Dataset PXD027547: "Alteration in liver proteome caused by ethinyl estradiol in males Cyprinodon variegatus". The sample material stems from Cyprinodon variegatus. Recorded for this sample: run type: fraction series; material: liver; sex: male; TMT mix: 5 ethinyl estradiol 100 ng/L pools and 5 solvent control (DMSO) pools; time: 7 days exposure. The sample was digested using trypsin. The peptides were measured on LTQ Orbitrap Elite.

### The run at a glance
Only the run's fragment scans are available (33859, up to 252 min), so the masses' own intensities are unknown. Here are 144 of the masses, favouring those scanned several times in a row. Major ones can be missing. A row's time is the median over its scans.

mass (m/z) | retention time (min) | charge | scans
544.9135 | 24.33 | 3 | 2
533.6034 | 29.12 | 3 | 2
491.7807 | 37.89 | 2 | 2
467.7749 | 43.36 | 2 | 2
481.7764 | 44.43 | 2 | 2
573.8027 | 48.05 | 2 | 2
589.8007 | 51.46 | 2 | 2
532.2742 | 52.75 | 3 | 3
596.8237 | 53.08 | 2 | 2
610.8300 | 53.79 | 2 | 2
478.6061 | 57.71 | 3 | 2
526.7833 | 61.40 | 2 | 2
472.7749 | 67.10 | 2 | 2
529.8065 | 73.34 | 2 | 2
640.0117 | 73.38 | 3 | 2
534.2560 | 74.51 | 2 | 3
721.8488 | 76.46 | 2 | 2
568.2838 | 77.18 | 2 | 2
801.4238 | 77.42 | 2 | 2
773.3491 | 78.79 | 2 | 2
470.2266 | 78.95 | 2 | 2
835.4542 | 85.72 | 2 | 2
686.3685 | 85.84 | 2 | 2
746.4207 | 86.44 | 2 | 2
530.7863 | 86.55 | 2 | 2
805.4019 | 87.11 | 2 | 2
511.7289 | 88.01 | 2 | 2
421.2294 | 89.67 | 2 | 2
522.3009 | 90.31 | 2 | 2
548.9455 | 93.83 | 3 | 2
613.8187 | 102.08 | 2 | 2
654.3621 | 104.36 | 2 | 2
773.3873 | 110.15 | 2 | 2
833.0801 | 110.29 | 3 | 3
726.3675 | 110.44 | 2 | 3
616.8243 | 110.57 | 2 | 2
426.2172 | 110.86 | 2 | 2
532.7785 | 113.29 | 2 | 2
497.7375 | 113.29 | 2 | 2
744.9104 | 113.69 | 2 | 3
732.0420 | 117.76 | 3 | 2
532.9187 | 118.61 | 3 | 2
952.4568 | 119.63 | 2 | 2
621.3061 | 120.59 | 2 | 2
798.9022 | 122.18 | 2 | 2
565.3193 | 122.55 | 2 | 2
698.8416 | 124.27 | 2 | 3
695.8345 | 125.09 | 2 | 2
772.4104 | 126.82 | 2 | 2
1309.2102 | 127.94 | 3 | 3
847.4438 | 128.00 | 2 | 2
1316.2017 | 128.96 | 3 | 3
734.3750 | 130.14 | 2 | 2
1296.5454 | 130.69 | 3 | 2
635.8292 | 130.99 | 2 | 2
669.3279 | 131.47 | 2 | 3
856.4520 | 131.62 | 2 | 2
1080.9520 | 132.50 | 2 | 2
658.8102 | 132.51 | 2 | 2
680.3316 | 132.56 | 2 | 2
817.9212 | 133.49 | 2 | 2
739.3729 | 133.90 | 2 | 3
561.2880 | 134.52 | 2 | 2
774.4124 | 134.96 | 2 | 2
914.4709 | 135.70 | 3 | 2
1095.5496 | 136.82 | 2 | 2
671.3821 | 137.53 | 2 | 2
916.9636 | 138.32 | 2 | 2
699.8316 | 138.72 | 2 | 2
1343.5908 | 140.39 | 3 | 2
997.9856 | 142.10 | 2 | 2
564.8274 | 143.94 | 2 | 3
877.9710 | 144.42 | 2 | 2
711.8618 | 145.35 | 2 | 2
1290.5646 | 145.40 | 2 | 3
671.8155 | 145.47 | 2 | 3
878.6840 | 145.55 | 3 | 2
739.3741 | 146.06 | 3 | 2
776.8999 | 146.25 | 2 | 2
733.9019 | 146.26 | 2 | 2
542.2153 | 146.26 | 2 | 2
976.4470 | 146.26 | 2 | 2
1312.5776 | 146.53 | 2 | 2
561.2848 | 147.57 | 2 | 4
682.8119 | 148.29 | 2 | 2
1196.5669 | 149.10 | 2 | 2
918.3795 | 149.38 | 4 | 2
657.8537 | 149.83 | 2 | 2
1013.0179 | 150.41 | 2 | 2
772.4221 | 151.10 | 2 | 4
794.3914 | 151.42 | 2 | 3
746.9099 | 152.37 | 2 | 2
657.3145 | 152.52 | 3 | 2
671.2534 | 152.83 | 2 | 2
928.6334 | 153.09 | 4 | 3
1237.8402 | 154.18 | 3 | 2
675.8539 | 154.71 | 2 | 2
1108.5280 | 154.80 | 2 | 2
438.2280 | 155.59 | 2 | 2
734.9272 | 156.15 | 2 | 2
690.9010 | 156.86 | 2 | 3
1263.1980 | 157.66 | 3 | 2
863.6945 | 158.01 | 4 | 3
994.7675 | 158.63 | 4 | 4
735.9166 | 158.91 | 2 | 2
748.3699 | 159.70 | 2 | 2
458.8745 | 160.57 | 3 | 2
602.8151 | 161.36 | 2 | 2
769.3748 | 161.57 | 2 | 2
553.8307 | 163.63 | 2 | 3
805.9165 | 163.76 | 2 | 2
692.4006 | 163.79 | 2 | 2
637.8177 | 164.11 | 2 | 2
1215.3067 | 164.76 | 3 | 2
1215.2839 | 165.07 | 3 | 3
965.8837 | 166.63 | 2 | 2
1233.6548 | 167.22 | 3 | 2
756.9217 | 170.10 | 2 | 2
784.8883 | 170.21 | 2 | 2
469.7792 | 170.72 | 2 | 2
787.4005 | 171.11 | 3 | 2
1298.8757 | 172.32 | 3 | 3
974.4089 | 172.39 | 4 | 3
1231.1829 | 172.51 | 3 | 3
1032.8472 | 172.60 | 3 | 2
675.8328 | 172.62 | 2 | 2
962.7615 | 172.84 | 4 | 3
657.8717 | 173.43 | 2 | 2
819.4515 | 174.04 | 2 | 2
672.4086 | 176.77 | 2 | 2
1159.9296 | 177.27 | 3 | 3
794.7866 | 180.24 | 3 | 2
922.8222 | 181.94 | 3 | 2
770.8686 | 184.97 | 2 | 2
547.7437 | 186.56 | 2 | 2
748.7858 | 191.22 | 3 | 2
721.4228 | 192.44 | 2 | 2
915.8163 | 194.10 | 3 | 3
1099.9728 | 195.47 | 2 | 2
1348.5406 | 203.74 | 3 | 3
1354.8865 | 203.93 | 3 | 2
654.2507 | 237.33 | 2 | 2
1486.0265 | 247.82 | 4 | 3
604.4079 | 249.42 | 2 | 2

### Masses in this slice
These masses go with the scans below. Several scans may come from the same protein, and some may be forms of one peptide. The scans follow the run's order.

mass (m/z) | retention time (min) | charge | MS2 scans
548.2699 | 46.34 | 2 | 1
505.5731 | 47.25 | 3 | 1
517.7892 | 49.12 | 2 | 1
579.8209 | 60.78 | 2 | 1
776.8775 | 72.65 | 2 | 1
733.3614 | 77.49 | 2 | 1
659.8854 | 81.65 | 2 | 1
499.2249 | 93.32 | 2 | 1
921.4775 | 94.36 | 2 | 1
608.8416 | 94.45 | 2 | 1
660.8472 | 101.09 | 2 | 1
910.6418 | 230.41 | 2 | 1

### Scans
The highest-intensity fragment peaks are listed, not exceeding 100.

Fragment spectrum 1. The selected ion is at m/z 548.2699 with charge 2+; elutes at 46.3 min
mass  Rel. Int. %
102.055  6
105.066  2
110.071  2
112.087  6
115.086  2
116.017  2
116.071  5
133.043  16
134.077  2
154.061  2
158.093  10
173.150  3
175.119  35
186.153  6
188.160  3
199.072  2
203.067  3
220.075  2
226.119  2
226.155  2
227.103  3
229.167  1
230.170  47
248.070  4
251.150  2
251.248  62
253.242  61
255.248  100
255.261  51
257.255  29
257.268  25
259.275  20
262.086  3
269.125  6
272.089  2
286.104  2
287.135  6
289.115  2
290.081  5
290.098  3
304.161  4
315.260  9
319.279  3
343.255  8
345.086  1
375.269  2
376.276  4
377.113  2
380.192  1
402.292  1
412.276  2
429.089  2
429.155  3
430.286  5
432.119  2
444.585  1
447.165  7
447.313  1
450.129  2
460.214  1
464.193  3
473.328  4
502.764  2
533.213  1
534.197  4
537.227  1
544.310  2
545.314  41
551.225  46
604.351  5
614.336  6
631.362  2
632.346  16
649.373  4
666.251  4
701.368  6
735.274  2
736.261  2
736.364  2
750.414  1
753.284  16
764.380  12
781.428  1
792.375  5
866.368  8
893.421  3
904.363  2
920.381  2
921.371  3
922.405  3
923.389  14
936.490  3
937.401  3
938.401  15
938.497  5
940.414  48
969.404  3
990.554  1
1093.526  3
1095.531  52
Peaks accounted for: 175.119 (y1 +R) | 304.161 (y2 +E) | 464.193 (y3 +C(+57.02)) | 551.225 (y4 +S) | 666.251 (y5 +D) | 753.284 (y6 +S) | 343.255 (b1 +(+229.16)-L) | 430.286 (b2 +S) | 545.314 (b3 +D) | 632.346 (b4 +S) | 792.375 (b5 +C(+57.02)) | 158.093 (y1-NH3) | 287.135 (y2-NH3) | 447.165 (y3-NH3) | 533.213 (y4-H2O) | 534.197 (y4-NH3) | 735.274 (y6-H2O) | 736.261 (y6-NH3) | 412.276 (b2-H2O) | 614.336 (b4-H2O) | 315.260 (a1) | 402.292 (a2) | 604.351 (a4) | 764.380 (a5) | 1095.531 (parent) | 272.089 (int. SDS-H2O) | 290.098 (int. SDS) | 377.113 (int. SC(+57.02)E) | 450.129 (int. SDSC(+57.02)) | 102.055 (immonium E) | 112.087 (immonium R-NH3) | 133.043 (immonium C(cam)) | 230.170 (cleaved tag)
Match: (+229.16)-LSDSC(+57.02)ER
Probability: 99%
Source protein: Phenazine biosynthesis like protein domain containing (A0A3Q2CSM0)

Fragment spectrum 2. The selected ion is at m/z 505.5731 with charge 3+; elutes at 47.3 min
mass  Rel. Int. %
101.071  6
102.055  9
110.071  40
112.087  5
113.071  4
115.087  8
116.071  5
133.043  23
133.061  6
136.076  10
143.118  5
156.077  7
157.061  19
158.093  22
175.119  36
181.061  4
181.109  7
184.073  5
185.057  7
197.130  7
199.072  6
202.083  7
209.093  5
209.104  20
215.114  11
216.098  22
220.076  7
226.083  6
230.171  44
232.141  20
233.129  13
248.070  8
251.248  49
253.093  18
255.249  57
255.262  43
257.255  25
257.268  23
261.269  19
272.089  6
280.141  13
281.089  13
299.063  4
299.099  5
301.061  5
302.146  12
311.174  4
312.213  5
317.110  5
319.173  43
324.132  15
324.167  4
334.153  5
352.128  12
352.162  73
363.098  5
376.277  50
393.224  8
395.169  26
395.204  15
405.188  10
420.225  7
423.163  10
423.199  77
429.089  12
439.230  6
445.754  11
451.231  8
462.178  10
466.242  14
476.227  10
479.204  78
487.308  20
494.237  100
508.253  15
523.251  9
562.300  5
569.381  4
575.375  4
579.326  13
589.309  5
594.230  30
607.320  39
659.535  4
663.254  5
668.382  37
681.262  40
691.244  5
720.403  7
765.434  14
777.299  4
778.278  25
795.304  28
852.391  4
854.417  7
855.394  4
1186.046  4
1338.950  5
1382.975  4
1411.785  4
Peaks accounted for: 175.119 (y1 +R) | 232.141 (y2 +G) | 319.173 (y3 +S) | 479.204 (y4 +C(+57.02)) | 594.230 (y5 +D) | 681.262 (y6 +S) | 795.304 (y7 +N) | 352.162 (b3 +VDH) | 423.199 (b4 +A) | 494.237 (b5 +A) | 607.320 (b6 +L) | 720.403 (b7 +L) | 158.093 (y1-NH3) | 215.114 (y2-NH3) | 302.146 (y3-NH3) | 462.178 (y4-NH3) | 663.254 (y6-H2O) | 777.299 (y7-H2O) | 778.278 (y7-NH3) | 334.153 (b3-H2O) | 405.188 (b4-H2O) | 476.227 (b5-H2O) | 589.309 (b6-H2O) | 324.167 (a3) | 395.204 (a4) | 466.242 (a5) | 579.326 (a6) | 181.109 (int. HA-CO) | 184.073 (int. NS-H2O) | 202.083 (int. NS) | 209.104 (int. HA) | 220.076 (int. C(+57.02)S-CO) | 248.070 (int. C(+57.02)S) | 253.093 (int. DH) | 280.141 (int. HAA) | 299.099 (int. NSD-H2O) | 317.110 (int. NSD) | 324.132 (int. DHA) | 363.098 (int. SDC(+57.02)) | 393.224 (int. HAAL) | 395.169 (int. DHAA) | 110.071 (immonium H) | 112.087 (immonium R-NH3) | 133.043 (immonium C(cam))
Match: VDHAALLNSDC(+57.02)SGR
Probability: 99%
Source protein: Phenazine biosynthesis like protein domain containing (A0A3Q2CSM0)

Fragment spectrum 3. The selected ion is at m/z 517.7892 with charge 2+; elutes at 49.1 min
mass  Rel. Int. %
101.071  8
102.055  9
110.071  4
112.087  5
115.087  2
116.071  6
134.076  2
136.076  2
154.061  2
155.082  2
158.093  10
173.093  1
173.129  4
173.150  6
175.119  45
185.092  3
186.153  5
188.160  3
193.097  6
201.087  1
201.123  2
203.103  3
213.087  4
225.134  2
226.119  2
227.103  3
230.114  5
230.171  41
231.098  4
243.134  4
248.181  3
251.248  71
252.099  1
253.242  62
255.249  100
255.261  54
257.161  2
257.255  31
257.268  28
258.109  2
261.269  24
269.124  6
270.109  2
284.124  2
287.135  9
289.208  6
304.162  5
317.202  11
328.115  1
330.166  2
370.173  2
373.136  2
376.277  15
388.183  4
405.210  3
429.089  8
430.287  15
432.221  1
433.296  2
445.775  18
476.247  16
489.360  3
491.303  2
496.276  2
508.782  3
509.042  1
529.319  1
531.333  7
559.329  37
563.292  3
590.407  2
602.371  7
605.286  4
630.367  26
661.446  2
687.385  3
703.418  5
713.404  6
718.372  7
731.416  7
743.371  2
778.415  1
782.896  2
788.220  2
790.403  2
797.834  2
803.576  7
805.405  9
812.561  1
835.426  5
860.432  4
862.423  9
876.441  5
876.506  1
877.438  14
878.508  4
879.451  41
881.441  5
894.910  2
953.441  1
Peaks accounted for: 175.119 (y1 +R) | 304.162 (y2 +E) | 405.210 (y3 +T) | 476.247 (y4 +A) | 605.286 (y5 +E) | 718.372 (y6 +L) | 317.202 (b1 +(+229.16)-S) | 430.287 (b2 +L) | 559.329 (b3 +E) | 630.367 (b4 +A) | 731.416 (b5 +T) | 158.093 (y1-NH3) | 287.135 (y2-NH3) | 388.183 (y3-NH3) | 230.114 (y4-NH3 2+) | 713.404 (b5-H2O) | 289.208 (a1) | 531.333 (a3) | 602.371 (a4) | 703.418 (a5) | 508.782 (parent-H2O 2+) | 102.055 (immonium E) | 112.087 (immonium R-NH3) | 230.171 (cleaved tag)
Match: (+229.16)-SLEATER
Probability: 99%
Source protein: cAMP-dependent protein kinase type II-alpha regulatory subunit (A0A3Q2E0X9)

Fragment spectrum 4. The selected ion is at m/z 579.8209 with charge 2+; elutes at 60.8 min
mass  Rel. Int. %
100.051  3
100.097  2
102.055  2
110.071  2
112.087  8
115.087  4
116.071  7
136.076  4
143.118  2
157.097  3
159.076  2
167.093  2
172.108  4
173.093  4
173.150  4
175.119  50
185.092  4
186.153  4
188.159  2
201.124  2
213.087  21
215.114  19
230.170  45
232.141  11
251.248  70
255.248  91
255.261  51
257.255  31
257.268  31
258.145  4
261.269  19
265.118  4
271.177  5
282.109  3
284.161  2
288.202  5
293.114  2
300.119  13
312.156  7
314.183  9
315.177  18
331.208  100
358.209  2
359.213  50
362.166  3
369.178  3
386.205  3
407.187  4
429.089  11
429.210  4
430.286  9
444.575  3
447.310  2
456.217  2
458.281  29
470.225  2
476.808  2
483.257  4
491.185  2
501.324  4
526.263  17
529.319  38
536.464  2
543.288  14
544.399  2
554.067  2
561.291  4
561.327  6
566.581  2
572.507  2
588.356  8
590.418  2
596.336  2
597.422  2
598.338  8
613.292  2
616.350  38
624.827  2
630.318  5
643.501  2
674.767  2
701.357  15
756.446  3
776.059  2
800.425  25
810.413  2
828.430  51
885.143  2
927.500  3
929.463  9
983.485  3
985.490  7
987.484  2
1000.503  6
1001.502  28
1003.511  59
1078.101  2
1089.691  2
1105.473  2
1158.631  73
Peaks accounted for: 175.119 (y1 +R) | 232.141 (y2 +G) | 331.208 (y3 +V) | 543.288 (y5 +PD) | 630.318 (y6 +S) | 701.357 (y7 +A) | 800.425 (y8 +V) | 359.213 (b1 +(+229.16)-E) | 458.281 (b2 +V) | 529.319 (b3 +A) | 616.350 (b4 +S) | 828.430 (b6 +PD) | 927.500 (b7 +V) | 215.114 (y2-NH3) | 314.183 (y3-NH3) | 429.210 (y4-NH3) | 526.263 (y5-NH3) | 613.292 (y6-NH3) | 598.338 (b4-H2O) | 810.413 (b6-H2O) | 430.286 (a2) | 501.324 (a3) | 588.356 (a4) | 1158.631 (parent) | 258.145 (int. VAS) | 282.109 (int. SPD-H2O) | 300.119 (int. SPD) | 312.156 (int. PDV) | 369.178 (int. PDVG) | 102.055 (immonium E) | 112.087 (immonium R-NH3) | 230.170 (cleaved tag)
Match: (+229.16)-EVASPDVGR
Probability: 99%
Source protein: Flotillin (FLOT2, A0A3Q2CZG6)

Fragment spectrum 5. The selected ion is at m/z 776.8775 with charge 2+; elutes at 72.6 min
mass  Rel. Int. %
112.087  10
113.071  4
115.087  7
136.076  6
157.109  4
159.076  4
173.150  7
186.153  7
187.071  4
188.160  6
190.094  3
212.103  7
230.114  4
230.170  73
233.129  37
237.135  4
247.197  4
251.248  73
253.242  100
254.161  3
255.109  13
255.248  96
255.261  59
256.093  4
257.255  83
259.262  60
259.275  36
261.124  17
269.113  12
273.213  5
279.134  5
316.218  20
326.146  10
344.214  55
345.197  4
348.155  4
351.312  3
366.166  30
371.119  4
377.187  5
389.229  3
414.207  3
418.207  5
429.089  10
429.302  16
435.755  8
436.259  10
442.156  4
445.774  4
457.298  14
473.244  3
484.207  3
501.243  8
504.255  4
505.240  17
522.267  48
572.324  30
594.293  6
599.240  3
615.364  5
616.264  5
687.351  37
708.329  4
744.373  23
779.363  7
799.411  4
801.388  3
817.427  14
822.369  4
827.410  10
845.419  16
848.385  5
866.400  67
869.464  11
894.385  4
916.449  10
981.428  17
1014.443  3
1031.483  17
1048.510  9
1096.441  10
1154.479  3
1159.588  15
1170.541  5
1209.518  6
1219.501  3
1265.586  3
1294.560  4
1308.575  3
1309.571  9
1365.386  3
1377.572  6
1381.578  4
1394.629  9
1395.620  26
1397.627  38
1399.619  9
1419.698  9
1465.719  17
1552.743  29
Peaks accounted for: 269.113 (y2 +YS) | 366.166 (y3 +P) | 522.267 (y4 +R) | 708.329 (y6 +AD) | 866.400 (y8 +GT) | 981.428 (y9 +D) | 344.214 (b1 +(+229.16)-N) | 457.298 (b2 +I) | 572.324 (b3 +D) | 687.351 (b4 +D) | 744.373 (b5 +G) | 845.419 (b6 +T) | 916.449 (b7 +A) | 1031.483 (b8 +D) | 594.293 (b9 2+ +R) | 348.155 (y3-H2O) | 504.255 (y4-H2O) | 505.240 (y4-NH3) | 848.385 (y8-H2O) | 827.410 (b6-H2O) | 316.218 (a1) | 429.302 (a2) | 817.427 (a6) | 1552.743 (parent) | 212.103 (int. GTA-H2O) | 230.114 (int. GTA) | 112.087 (immonium R-NH3) | 136.076 (immonium Y) | 230.170 (cleaved tag)
Match: (+229.16)-NIDDGTADRPYS
Probability: 99%
Source protein: 60S ribosomal protein L27 (A0A3Q2D2Q8)

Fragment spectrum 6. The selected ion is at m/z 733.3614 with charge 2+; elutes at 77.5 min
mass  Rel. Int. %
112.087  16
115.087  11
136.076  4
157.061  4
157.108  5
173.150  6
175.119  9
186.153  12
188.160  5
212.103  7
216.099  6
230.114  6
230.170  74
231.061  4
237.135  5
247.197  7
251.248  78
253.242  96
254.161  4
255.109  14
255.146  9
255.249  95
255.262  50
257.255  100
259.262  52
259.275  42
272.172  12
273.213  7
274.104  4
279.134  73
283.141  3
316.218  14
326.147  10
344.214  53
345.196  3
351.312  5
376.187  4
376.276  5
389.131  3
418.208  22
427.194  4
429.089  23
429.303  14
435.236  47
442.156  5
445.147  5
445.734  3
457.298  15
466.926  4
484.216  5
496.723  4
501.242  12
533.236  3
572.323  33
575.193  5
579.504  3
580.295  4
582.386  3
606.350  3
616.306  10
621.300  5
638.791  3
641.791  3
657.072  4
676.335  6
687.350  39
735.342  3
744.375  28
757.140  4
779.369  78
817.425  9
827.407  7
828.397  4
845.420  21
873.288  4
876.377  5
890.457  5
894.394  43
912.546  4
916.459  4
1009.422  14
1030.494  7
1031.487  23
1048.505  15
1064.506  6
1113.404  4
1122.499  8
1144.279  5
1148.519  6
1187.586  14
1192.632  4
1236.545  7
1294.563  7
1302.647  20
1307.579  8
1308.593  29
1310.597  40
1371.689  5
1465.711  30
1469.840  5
Compared with scan 5, the neutral mass is about 87.03 Da lighter. Shared peaks include that scan's b1, b2, b3, b4, b5, b6, b7 and b8. Moved by the same mass: scan 5's y3 to 279.134 (y2 here), y4 to 435.236 (y3 here), y6 to 621.300 (y5 here), y8 to 779.369 (y7 here), y9 to 894.394 (y8 here).
Peaks accounted for: 279.134 (y2 +PY) | 435.236 (y3 +R) | 621.300 (y5 +AD) | 779.369 (y7 +GT) | 894.394 (y8 +D) | 1009.422 (y9 +D) | 1122.499 (y10 +I) | 344.214 (b1 +(+229.16)-N) | 457.298 (b2 +I) | 572.323 (b3 +D) | 687.350 (b4 +D) | 744.375 (b5 +G) | 845.420 (b6 +T) | 916.459 (b7 +A) | 1031.487 (b8 +D) | 1187.586 (b9 +R) | 418.208 (y3-NH3) | 533.236 (y4-NH3) | 876.377 (y8-H2O) | 827.407 (b6-H2O) | 828.397 (b6-NH3) | 316.218 (a1) | 429.303 (a2) | 817.425 (a6) | 1465.711 (parent) | 212.103 (int. GTA-H2O) | 230.114 (int. GTA) | 274.104 (int. DGT) | 389.131 (int. DDGT) | 112.087 (immonium R-NH3) | 136.076 (immonium Y) | 230.170 (cleaved tag)
Match: (+229.16)-NIDDGTADRPY
Probability: 99%
Source protein: 60S ribosomal protein L27 (A0A3Q2D2Q8)

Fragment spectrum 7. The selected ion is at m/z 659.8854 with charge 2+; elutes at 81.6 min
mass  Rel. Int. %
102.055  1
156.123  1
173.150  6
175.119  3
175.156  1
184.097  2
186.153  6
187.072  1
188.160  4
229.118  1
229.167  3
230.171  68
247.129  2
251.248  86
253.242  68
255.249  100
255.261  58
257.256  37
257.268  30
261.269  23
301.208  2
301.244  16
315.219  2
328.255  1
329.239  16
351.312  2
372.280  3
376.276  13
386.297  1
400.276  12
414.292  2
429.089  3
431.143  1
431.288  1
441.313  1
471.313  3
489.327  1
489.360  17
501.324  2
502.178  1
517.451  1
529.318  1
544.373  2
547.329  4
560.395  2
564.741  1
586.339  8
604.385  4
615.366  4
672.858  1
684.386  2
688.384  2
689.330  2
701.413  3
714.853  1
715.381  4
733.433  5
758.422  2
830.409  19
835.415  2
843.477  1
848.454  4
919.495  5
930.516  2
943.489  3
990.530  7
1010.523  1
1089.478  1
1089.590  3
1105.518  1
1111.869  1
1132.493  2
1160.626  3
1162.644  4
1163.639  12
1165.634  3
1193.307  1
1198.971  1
Peaks accounted for: 376.276 (y1 +K(+229.16)) | 489.360 (y2 +L) | 604.385 (y3 +D) | 733.433 (y4 +E) | 848.454 (y5 +D) | 919.495 (y6 +A) | 990.530 (y7 +A) | 329.239 (b1 +(+229.16)-V) | 400.276 (b2 +A) | 471.313 (b3 +A) | 586.339 (b4 +D) | 715.381 (b5 +E) | 830.409 (b6 +D) | 943.489 (b7 +L) | 301.244 (a1) | 372.280 (a2) | 102.055 (immonium E) | 230.171 (cleaved tag)
Match: (+229.16)-VAADEDLK(+229.16)
Probability: 99%
Source protein: Sorting nexin 6 (A0A3Q2FMF5)

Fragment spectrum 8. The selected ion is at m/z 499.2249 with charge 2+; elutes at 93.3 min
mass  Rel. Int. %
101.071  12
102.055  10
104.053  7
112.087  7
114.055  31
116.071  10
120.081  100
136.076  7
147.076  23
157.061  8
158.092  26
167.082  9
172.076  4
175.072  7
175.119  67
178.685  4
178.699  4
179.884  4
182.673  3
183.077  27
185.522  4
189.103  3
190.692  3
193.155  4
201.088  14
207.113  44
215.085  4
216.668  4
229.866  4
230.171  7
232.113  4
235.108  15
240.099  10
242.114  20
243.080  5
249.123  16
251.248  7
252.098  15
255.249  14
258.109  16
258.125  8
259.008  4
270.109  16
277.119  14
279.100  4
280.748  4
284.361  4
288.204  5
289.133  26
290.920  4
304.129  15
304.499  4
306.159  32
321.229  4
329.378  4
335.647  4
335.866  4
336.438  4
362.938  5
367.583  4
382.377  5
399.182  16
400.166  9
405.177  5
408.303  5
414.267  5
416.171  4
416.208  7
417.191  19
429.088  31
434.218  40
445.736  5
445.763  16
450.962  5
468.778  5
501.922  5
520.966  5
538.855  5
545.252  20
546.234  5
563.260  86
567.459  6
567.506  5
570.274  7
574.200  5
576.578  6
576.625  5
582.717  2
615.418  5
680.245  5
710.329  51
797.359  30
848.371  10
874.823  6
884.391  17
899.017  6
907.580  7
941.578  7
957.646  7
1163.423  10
Peaks accounted for: 175.119 (y1 +R) | 306.159 (y2 +M) | 434.218 (y3 +Q) | 563.260 (y4 +E) | 710.329 (y5 +F) | 797.359 (y6 +S) | 399.182 (y6 2+) | 884.391 (y7 +S) | 114.055 (b1 +(+42.01)-A) | 201.088 (b2 +S) | 158.092 (y1-NH3) | 289.133 (y2-NH3) | 416.208 (y3-H2O) | 417.191 (y3-NH3) | 545.252 (y4-H2O) | 546.234 (y4-NH3) | 183.077 (b2-H2O) | 270.109 (b3-H2O) | 147.076 (int. SS-CO) | 157.061 (int. SS-H2O) | 175.072 (int. SS) | 207.113 (int. SF-CO) | 235.108 (int. SF) | 240.099 (int. EQ-H2O) | 249.123 (int. FE-CO) | 258.109 (int. EQ) | 277.119 (int. FE) | 405.177 (int. FEQ) | 101.071 (immonium Q) | 102.055 (immonium E) | 104.053 (immonium M) | 112.087 (immonium R-NH3) | 120.081 (immonium F)
Match: (+42.01)-ASSFEQMR
Probability: 99%
Source protein: Eukaryotic translation initiation factor 3 subunit K (EIF3K, A0A3Q2EEI8)

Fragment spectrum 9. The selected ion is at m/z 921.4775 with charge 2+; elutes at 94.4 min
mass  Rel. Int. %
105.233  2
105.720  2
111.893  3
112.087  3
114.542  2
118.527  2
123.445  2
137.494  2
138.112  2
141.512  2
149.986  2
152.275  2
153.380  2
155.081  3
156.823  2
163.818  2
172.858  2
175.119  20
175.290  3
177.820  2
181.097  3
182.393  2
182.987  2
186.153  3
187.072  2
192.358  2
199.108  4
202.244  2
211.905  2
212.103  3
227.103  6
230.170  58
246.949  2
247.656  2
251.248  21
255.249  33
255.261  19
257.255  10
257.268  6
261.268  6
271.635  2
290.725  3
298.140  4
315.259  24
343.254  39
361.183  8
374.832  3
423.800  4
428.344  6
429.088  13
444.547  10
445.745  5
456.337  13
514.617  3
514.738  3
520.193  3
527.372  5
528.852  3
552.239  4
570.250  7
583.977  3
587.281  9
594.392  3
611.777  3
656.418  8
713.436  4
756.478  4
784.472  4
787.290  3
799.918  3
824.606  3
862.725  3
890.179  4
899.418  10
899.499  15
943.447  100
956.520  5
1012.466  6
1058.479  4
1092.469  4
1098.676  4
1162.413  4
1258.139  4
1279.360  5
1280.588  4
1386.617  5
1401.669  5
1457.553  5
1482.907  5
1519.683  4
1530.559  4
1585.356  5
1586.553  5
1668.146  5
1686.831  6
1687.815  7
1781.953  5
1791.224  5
Peaks accounted for: 175.119 (y1 +R) | 361.183 (y3 +AD) | 587.281 (y5 +PE) | 943.447 (y9) | 1058.479 (y10 +N(+0.98)) | 1386.617 (y14) | 343.254 (b1 +(+229.16)-I) | 456.337 (b2 +I) | 527.372 (b3 +A) | 656.418 (b4 +E) | 713.436 (b5 +G) | 784.472 (b6 +A) | 899.499 (b7 +N(+0.98)) | 956.520 (b8 +G) | 570.250 (y5-NH3) | 315.259 (a1) | 428.344 (a2) | 756.478 (a6) | 298.140 (int. PEA) | 112.087 (immonium R-NH3) | 230.170 (cleaved tag)
Match: (+229.16)-IIAEGAN(+0.98)GPTTPEADR
Probability: 99%
Source protein: Glutamate dehydrogenase (A0A3Q2DRA7)

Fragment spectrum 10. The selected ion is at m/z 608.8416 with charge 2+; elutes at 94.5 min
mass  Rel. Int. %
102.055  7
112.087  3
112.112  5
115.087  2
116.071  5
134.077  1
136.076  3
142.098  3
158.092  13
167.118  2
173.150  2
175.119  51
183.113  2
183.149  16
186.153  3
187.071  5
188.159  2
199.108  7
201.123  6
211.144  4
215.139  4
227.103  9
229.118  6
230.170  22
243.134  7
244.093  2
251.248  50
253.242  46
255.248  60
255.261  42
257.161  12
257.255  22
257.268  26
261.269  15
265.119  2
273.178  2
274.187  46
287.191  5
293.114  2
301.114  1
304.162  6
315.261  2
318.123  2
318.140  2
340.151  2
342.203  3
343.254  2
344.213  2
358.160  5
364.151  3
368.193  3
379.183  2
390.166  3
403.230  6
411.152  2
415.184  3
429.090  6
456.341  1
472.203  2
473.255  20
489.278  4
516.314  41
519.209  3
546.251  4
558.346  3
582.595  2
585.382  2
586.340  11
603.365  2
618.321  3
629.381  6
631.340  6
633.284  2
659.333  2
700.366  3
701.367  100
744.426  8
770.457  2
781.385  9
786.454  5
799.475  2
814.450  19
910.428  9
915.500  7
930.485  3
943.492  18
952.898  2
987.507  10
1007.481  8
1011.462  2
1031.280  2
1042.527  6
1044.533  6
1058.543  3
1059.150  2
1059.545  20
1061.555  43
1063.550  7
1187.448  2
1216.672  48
Peaks accounted for: 175.119 (y1 +R) | 274.187 (y2 +V) | 403.230 (y3 +E) | 516.314 (y4 +L) | 631.340 (y5 +D) | 744.426 (y6 +L) | 930.485 (y8 +GE) | 287.191 (b1 +(+229.16)-G) | 344.213 (b2 +G) | 473.255 (b3 +E) | 586.340 (b4 +L) | 701.367 (b5 +D) | 814.450 (b6 +L) | 943.492 (b7 +E) | 158.092 (y1-NH3) | 257.161 (y2-NH3) | 558.346 (a4) | 786.454 (a6) | 915.500 (a7) | 1216.672 (parent) | 340.151 (int. ELD-H2O) | 342.203 (int. LDL) | 358.160 (int. ELD) | 415.184 (int. GELD) | 102.055 (immonium E) | 112.087 (immonium R-NH3) | 230.170 (cleaved tag)
Match: (+229.16)-GGELDLEVR
Probability: 99%
Source protein: Phenazine biosynthesis like protein domain containing (A0A3Q2CSM0)

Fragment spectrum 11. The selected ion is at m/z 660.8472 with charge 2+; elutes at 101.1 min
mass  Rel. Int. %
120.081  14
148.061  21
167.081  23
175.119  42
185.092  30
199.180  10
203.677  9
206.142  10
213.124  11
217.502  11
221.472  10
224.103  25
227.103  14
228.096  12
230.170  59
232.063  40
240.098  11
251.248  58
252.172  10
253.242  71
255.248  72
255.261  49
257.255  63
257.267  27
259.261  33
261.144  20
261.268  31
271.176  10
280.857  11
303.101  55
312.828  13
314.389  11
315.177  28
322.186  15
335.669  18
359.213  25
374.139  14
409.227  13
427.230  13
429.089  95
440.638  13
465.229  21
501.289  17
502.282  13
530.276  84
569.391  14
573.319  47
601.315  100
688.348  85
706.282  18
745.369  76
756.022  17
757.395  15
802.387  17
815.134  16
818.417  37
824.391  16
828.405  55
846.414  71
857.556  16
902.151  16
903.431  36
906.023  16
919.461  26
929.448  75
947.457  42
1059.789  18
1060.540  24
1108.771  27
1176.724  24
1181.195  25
Peaks accounted for: 148.061 (y1 +E) | 261.144 (y2 +L) | 359.213 (b1 +(+229.16)-E) | 530.276 (b3 +GN) | 601.315 (b4 +A) | 688.348 (b5 +S) | 745.369 (b6 +G) | 846.414 (b7 +T) | 947.457 (b8 +T) | 1060.540 (b9 +L) | 828.405 (b7-H2O) | 929.448 (b8-H2O) | 502.282 (a3) | 573.319 (a4) | 818.417 (a7) | 919.461 (a8) | 230.170 (cleaved tag)
Match: (+229.16)-EGNASGTTLLE
Probability: 99%
Source protein: Elongation factor 1-alpha (A0A3Q2DBM8)

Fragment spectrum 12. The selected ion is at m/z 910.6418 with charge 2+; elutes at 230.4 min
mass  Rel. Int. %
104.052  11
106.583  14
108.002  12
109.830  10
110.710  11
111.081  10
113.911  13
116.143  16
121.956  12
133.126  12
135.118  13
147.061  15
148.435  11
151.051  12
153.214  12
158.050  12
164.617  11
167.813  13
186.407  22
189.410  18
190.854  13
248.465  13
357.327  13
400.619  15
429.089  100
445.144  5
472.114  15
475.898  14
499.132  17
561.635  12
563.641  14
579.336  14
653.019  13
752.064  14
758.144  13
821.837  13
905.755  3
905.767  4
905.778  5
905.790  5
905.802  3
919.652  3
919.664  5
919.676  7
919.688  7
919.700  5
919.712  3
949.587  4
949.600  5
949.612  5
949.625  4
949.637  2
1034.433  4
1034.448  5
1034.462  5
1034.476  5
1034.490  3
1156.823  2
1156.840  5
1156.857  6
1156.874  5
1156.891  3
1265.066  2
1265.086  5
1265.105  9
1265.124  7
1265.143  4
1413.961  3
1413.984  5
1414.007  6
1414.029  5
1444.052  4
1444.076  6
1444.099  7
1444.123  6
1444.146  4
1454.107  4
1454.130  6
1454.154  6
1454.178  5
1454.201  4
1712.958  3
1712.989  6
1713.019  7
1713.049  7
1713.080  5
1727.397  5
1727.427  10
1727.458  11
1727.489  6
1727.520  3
Peaks accounted for: no assignments
Match: unassigned

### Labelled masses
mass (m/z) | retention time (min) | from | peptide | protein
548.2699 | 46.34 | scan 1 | (+229.16)-LSDSC(+57.02)ER | Phenazine biosynthesis like protein domain containing (A0A3Q2CSM0)
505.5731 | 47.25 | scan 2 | VDHAALLNSDC(+57.02)SGR | Phenazine biosynthesis like protein domain containing (A0A3Q2CSM0)
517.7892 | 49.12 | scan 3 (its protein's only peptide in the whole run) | (+229.16)-SLEATER | cAMP-dependent protein kinase type II-alpha regulatory subunit (A0A3Q2E0X9) (rests on one peptide)
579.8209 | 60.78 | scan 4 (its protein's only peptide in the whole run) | (+229.16)-EVASPDVGR | FLOT2 (rests on one peptide)
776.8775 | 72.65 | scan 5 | (+229.16)-NIDDGTADRPYS | 60S ribosomal protein L27 (A0A3Q2D2Q8)
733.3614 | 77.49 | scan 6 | (+229.16)-NIDDGTADRPY | 60S ribosomal protein L27 (A0A3Q2D2Q8)
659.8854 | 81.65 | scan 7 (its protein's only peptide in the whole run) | (+229.16)-VAADEDLK(+229.16) | Sorting nexin 6 (A0A3Q2FMF5) (rests on one peptide)
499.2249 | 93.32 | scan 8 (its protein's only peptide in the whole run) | (+42.01)-ASSFEQMR | EIF3K (rests on one peptide)
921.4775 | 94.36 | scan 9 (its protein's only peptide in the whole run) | (+229.16)-IIAEGAN(+0.98)GPTTPEADR | Glutamate dehydrogenase (A0A3Q2DRA7) (rests on one peptide)
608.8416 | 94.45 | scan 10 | (+229.16)-GGELDLEVR | Phenazine biosynthesis like protein domain containing (A0A3Q2CSM0)
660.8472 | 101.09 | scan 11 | (+229.16)-EGNASGTTLLE | Elongation factor 1-alpha (A0A3Q2DBM8)
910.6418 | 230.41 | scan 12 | unknown | -

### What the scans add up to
- Scans 1, 2 and 10: 3 peptides of Phenazine biosynthesis like protein domain containing (A0A3Q2CSM0). These scans cover residues 165-171, 179-192 and 258-266 of its 287 residues.
- Scans 5 and 6: 2 peptides of 60S ribosomal protein L27 (A0A3Q2D2Q8). These scans cover residues 28-39 of its 136 residues.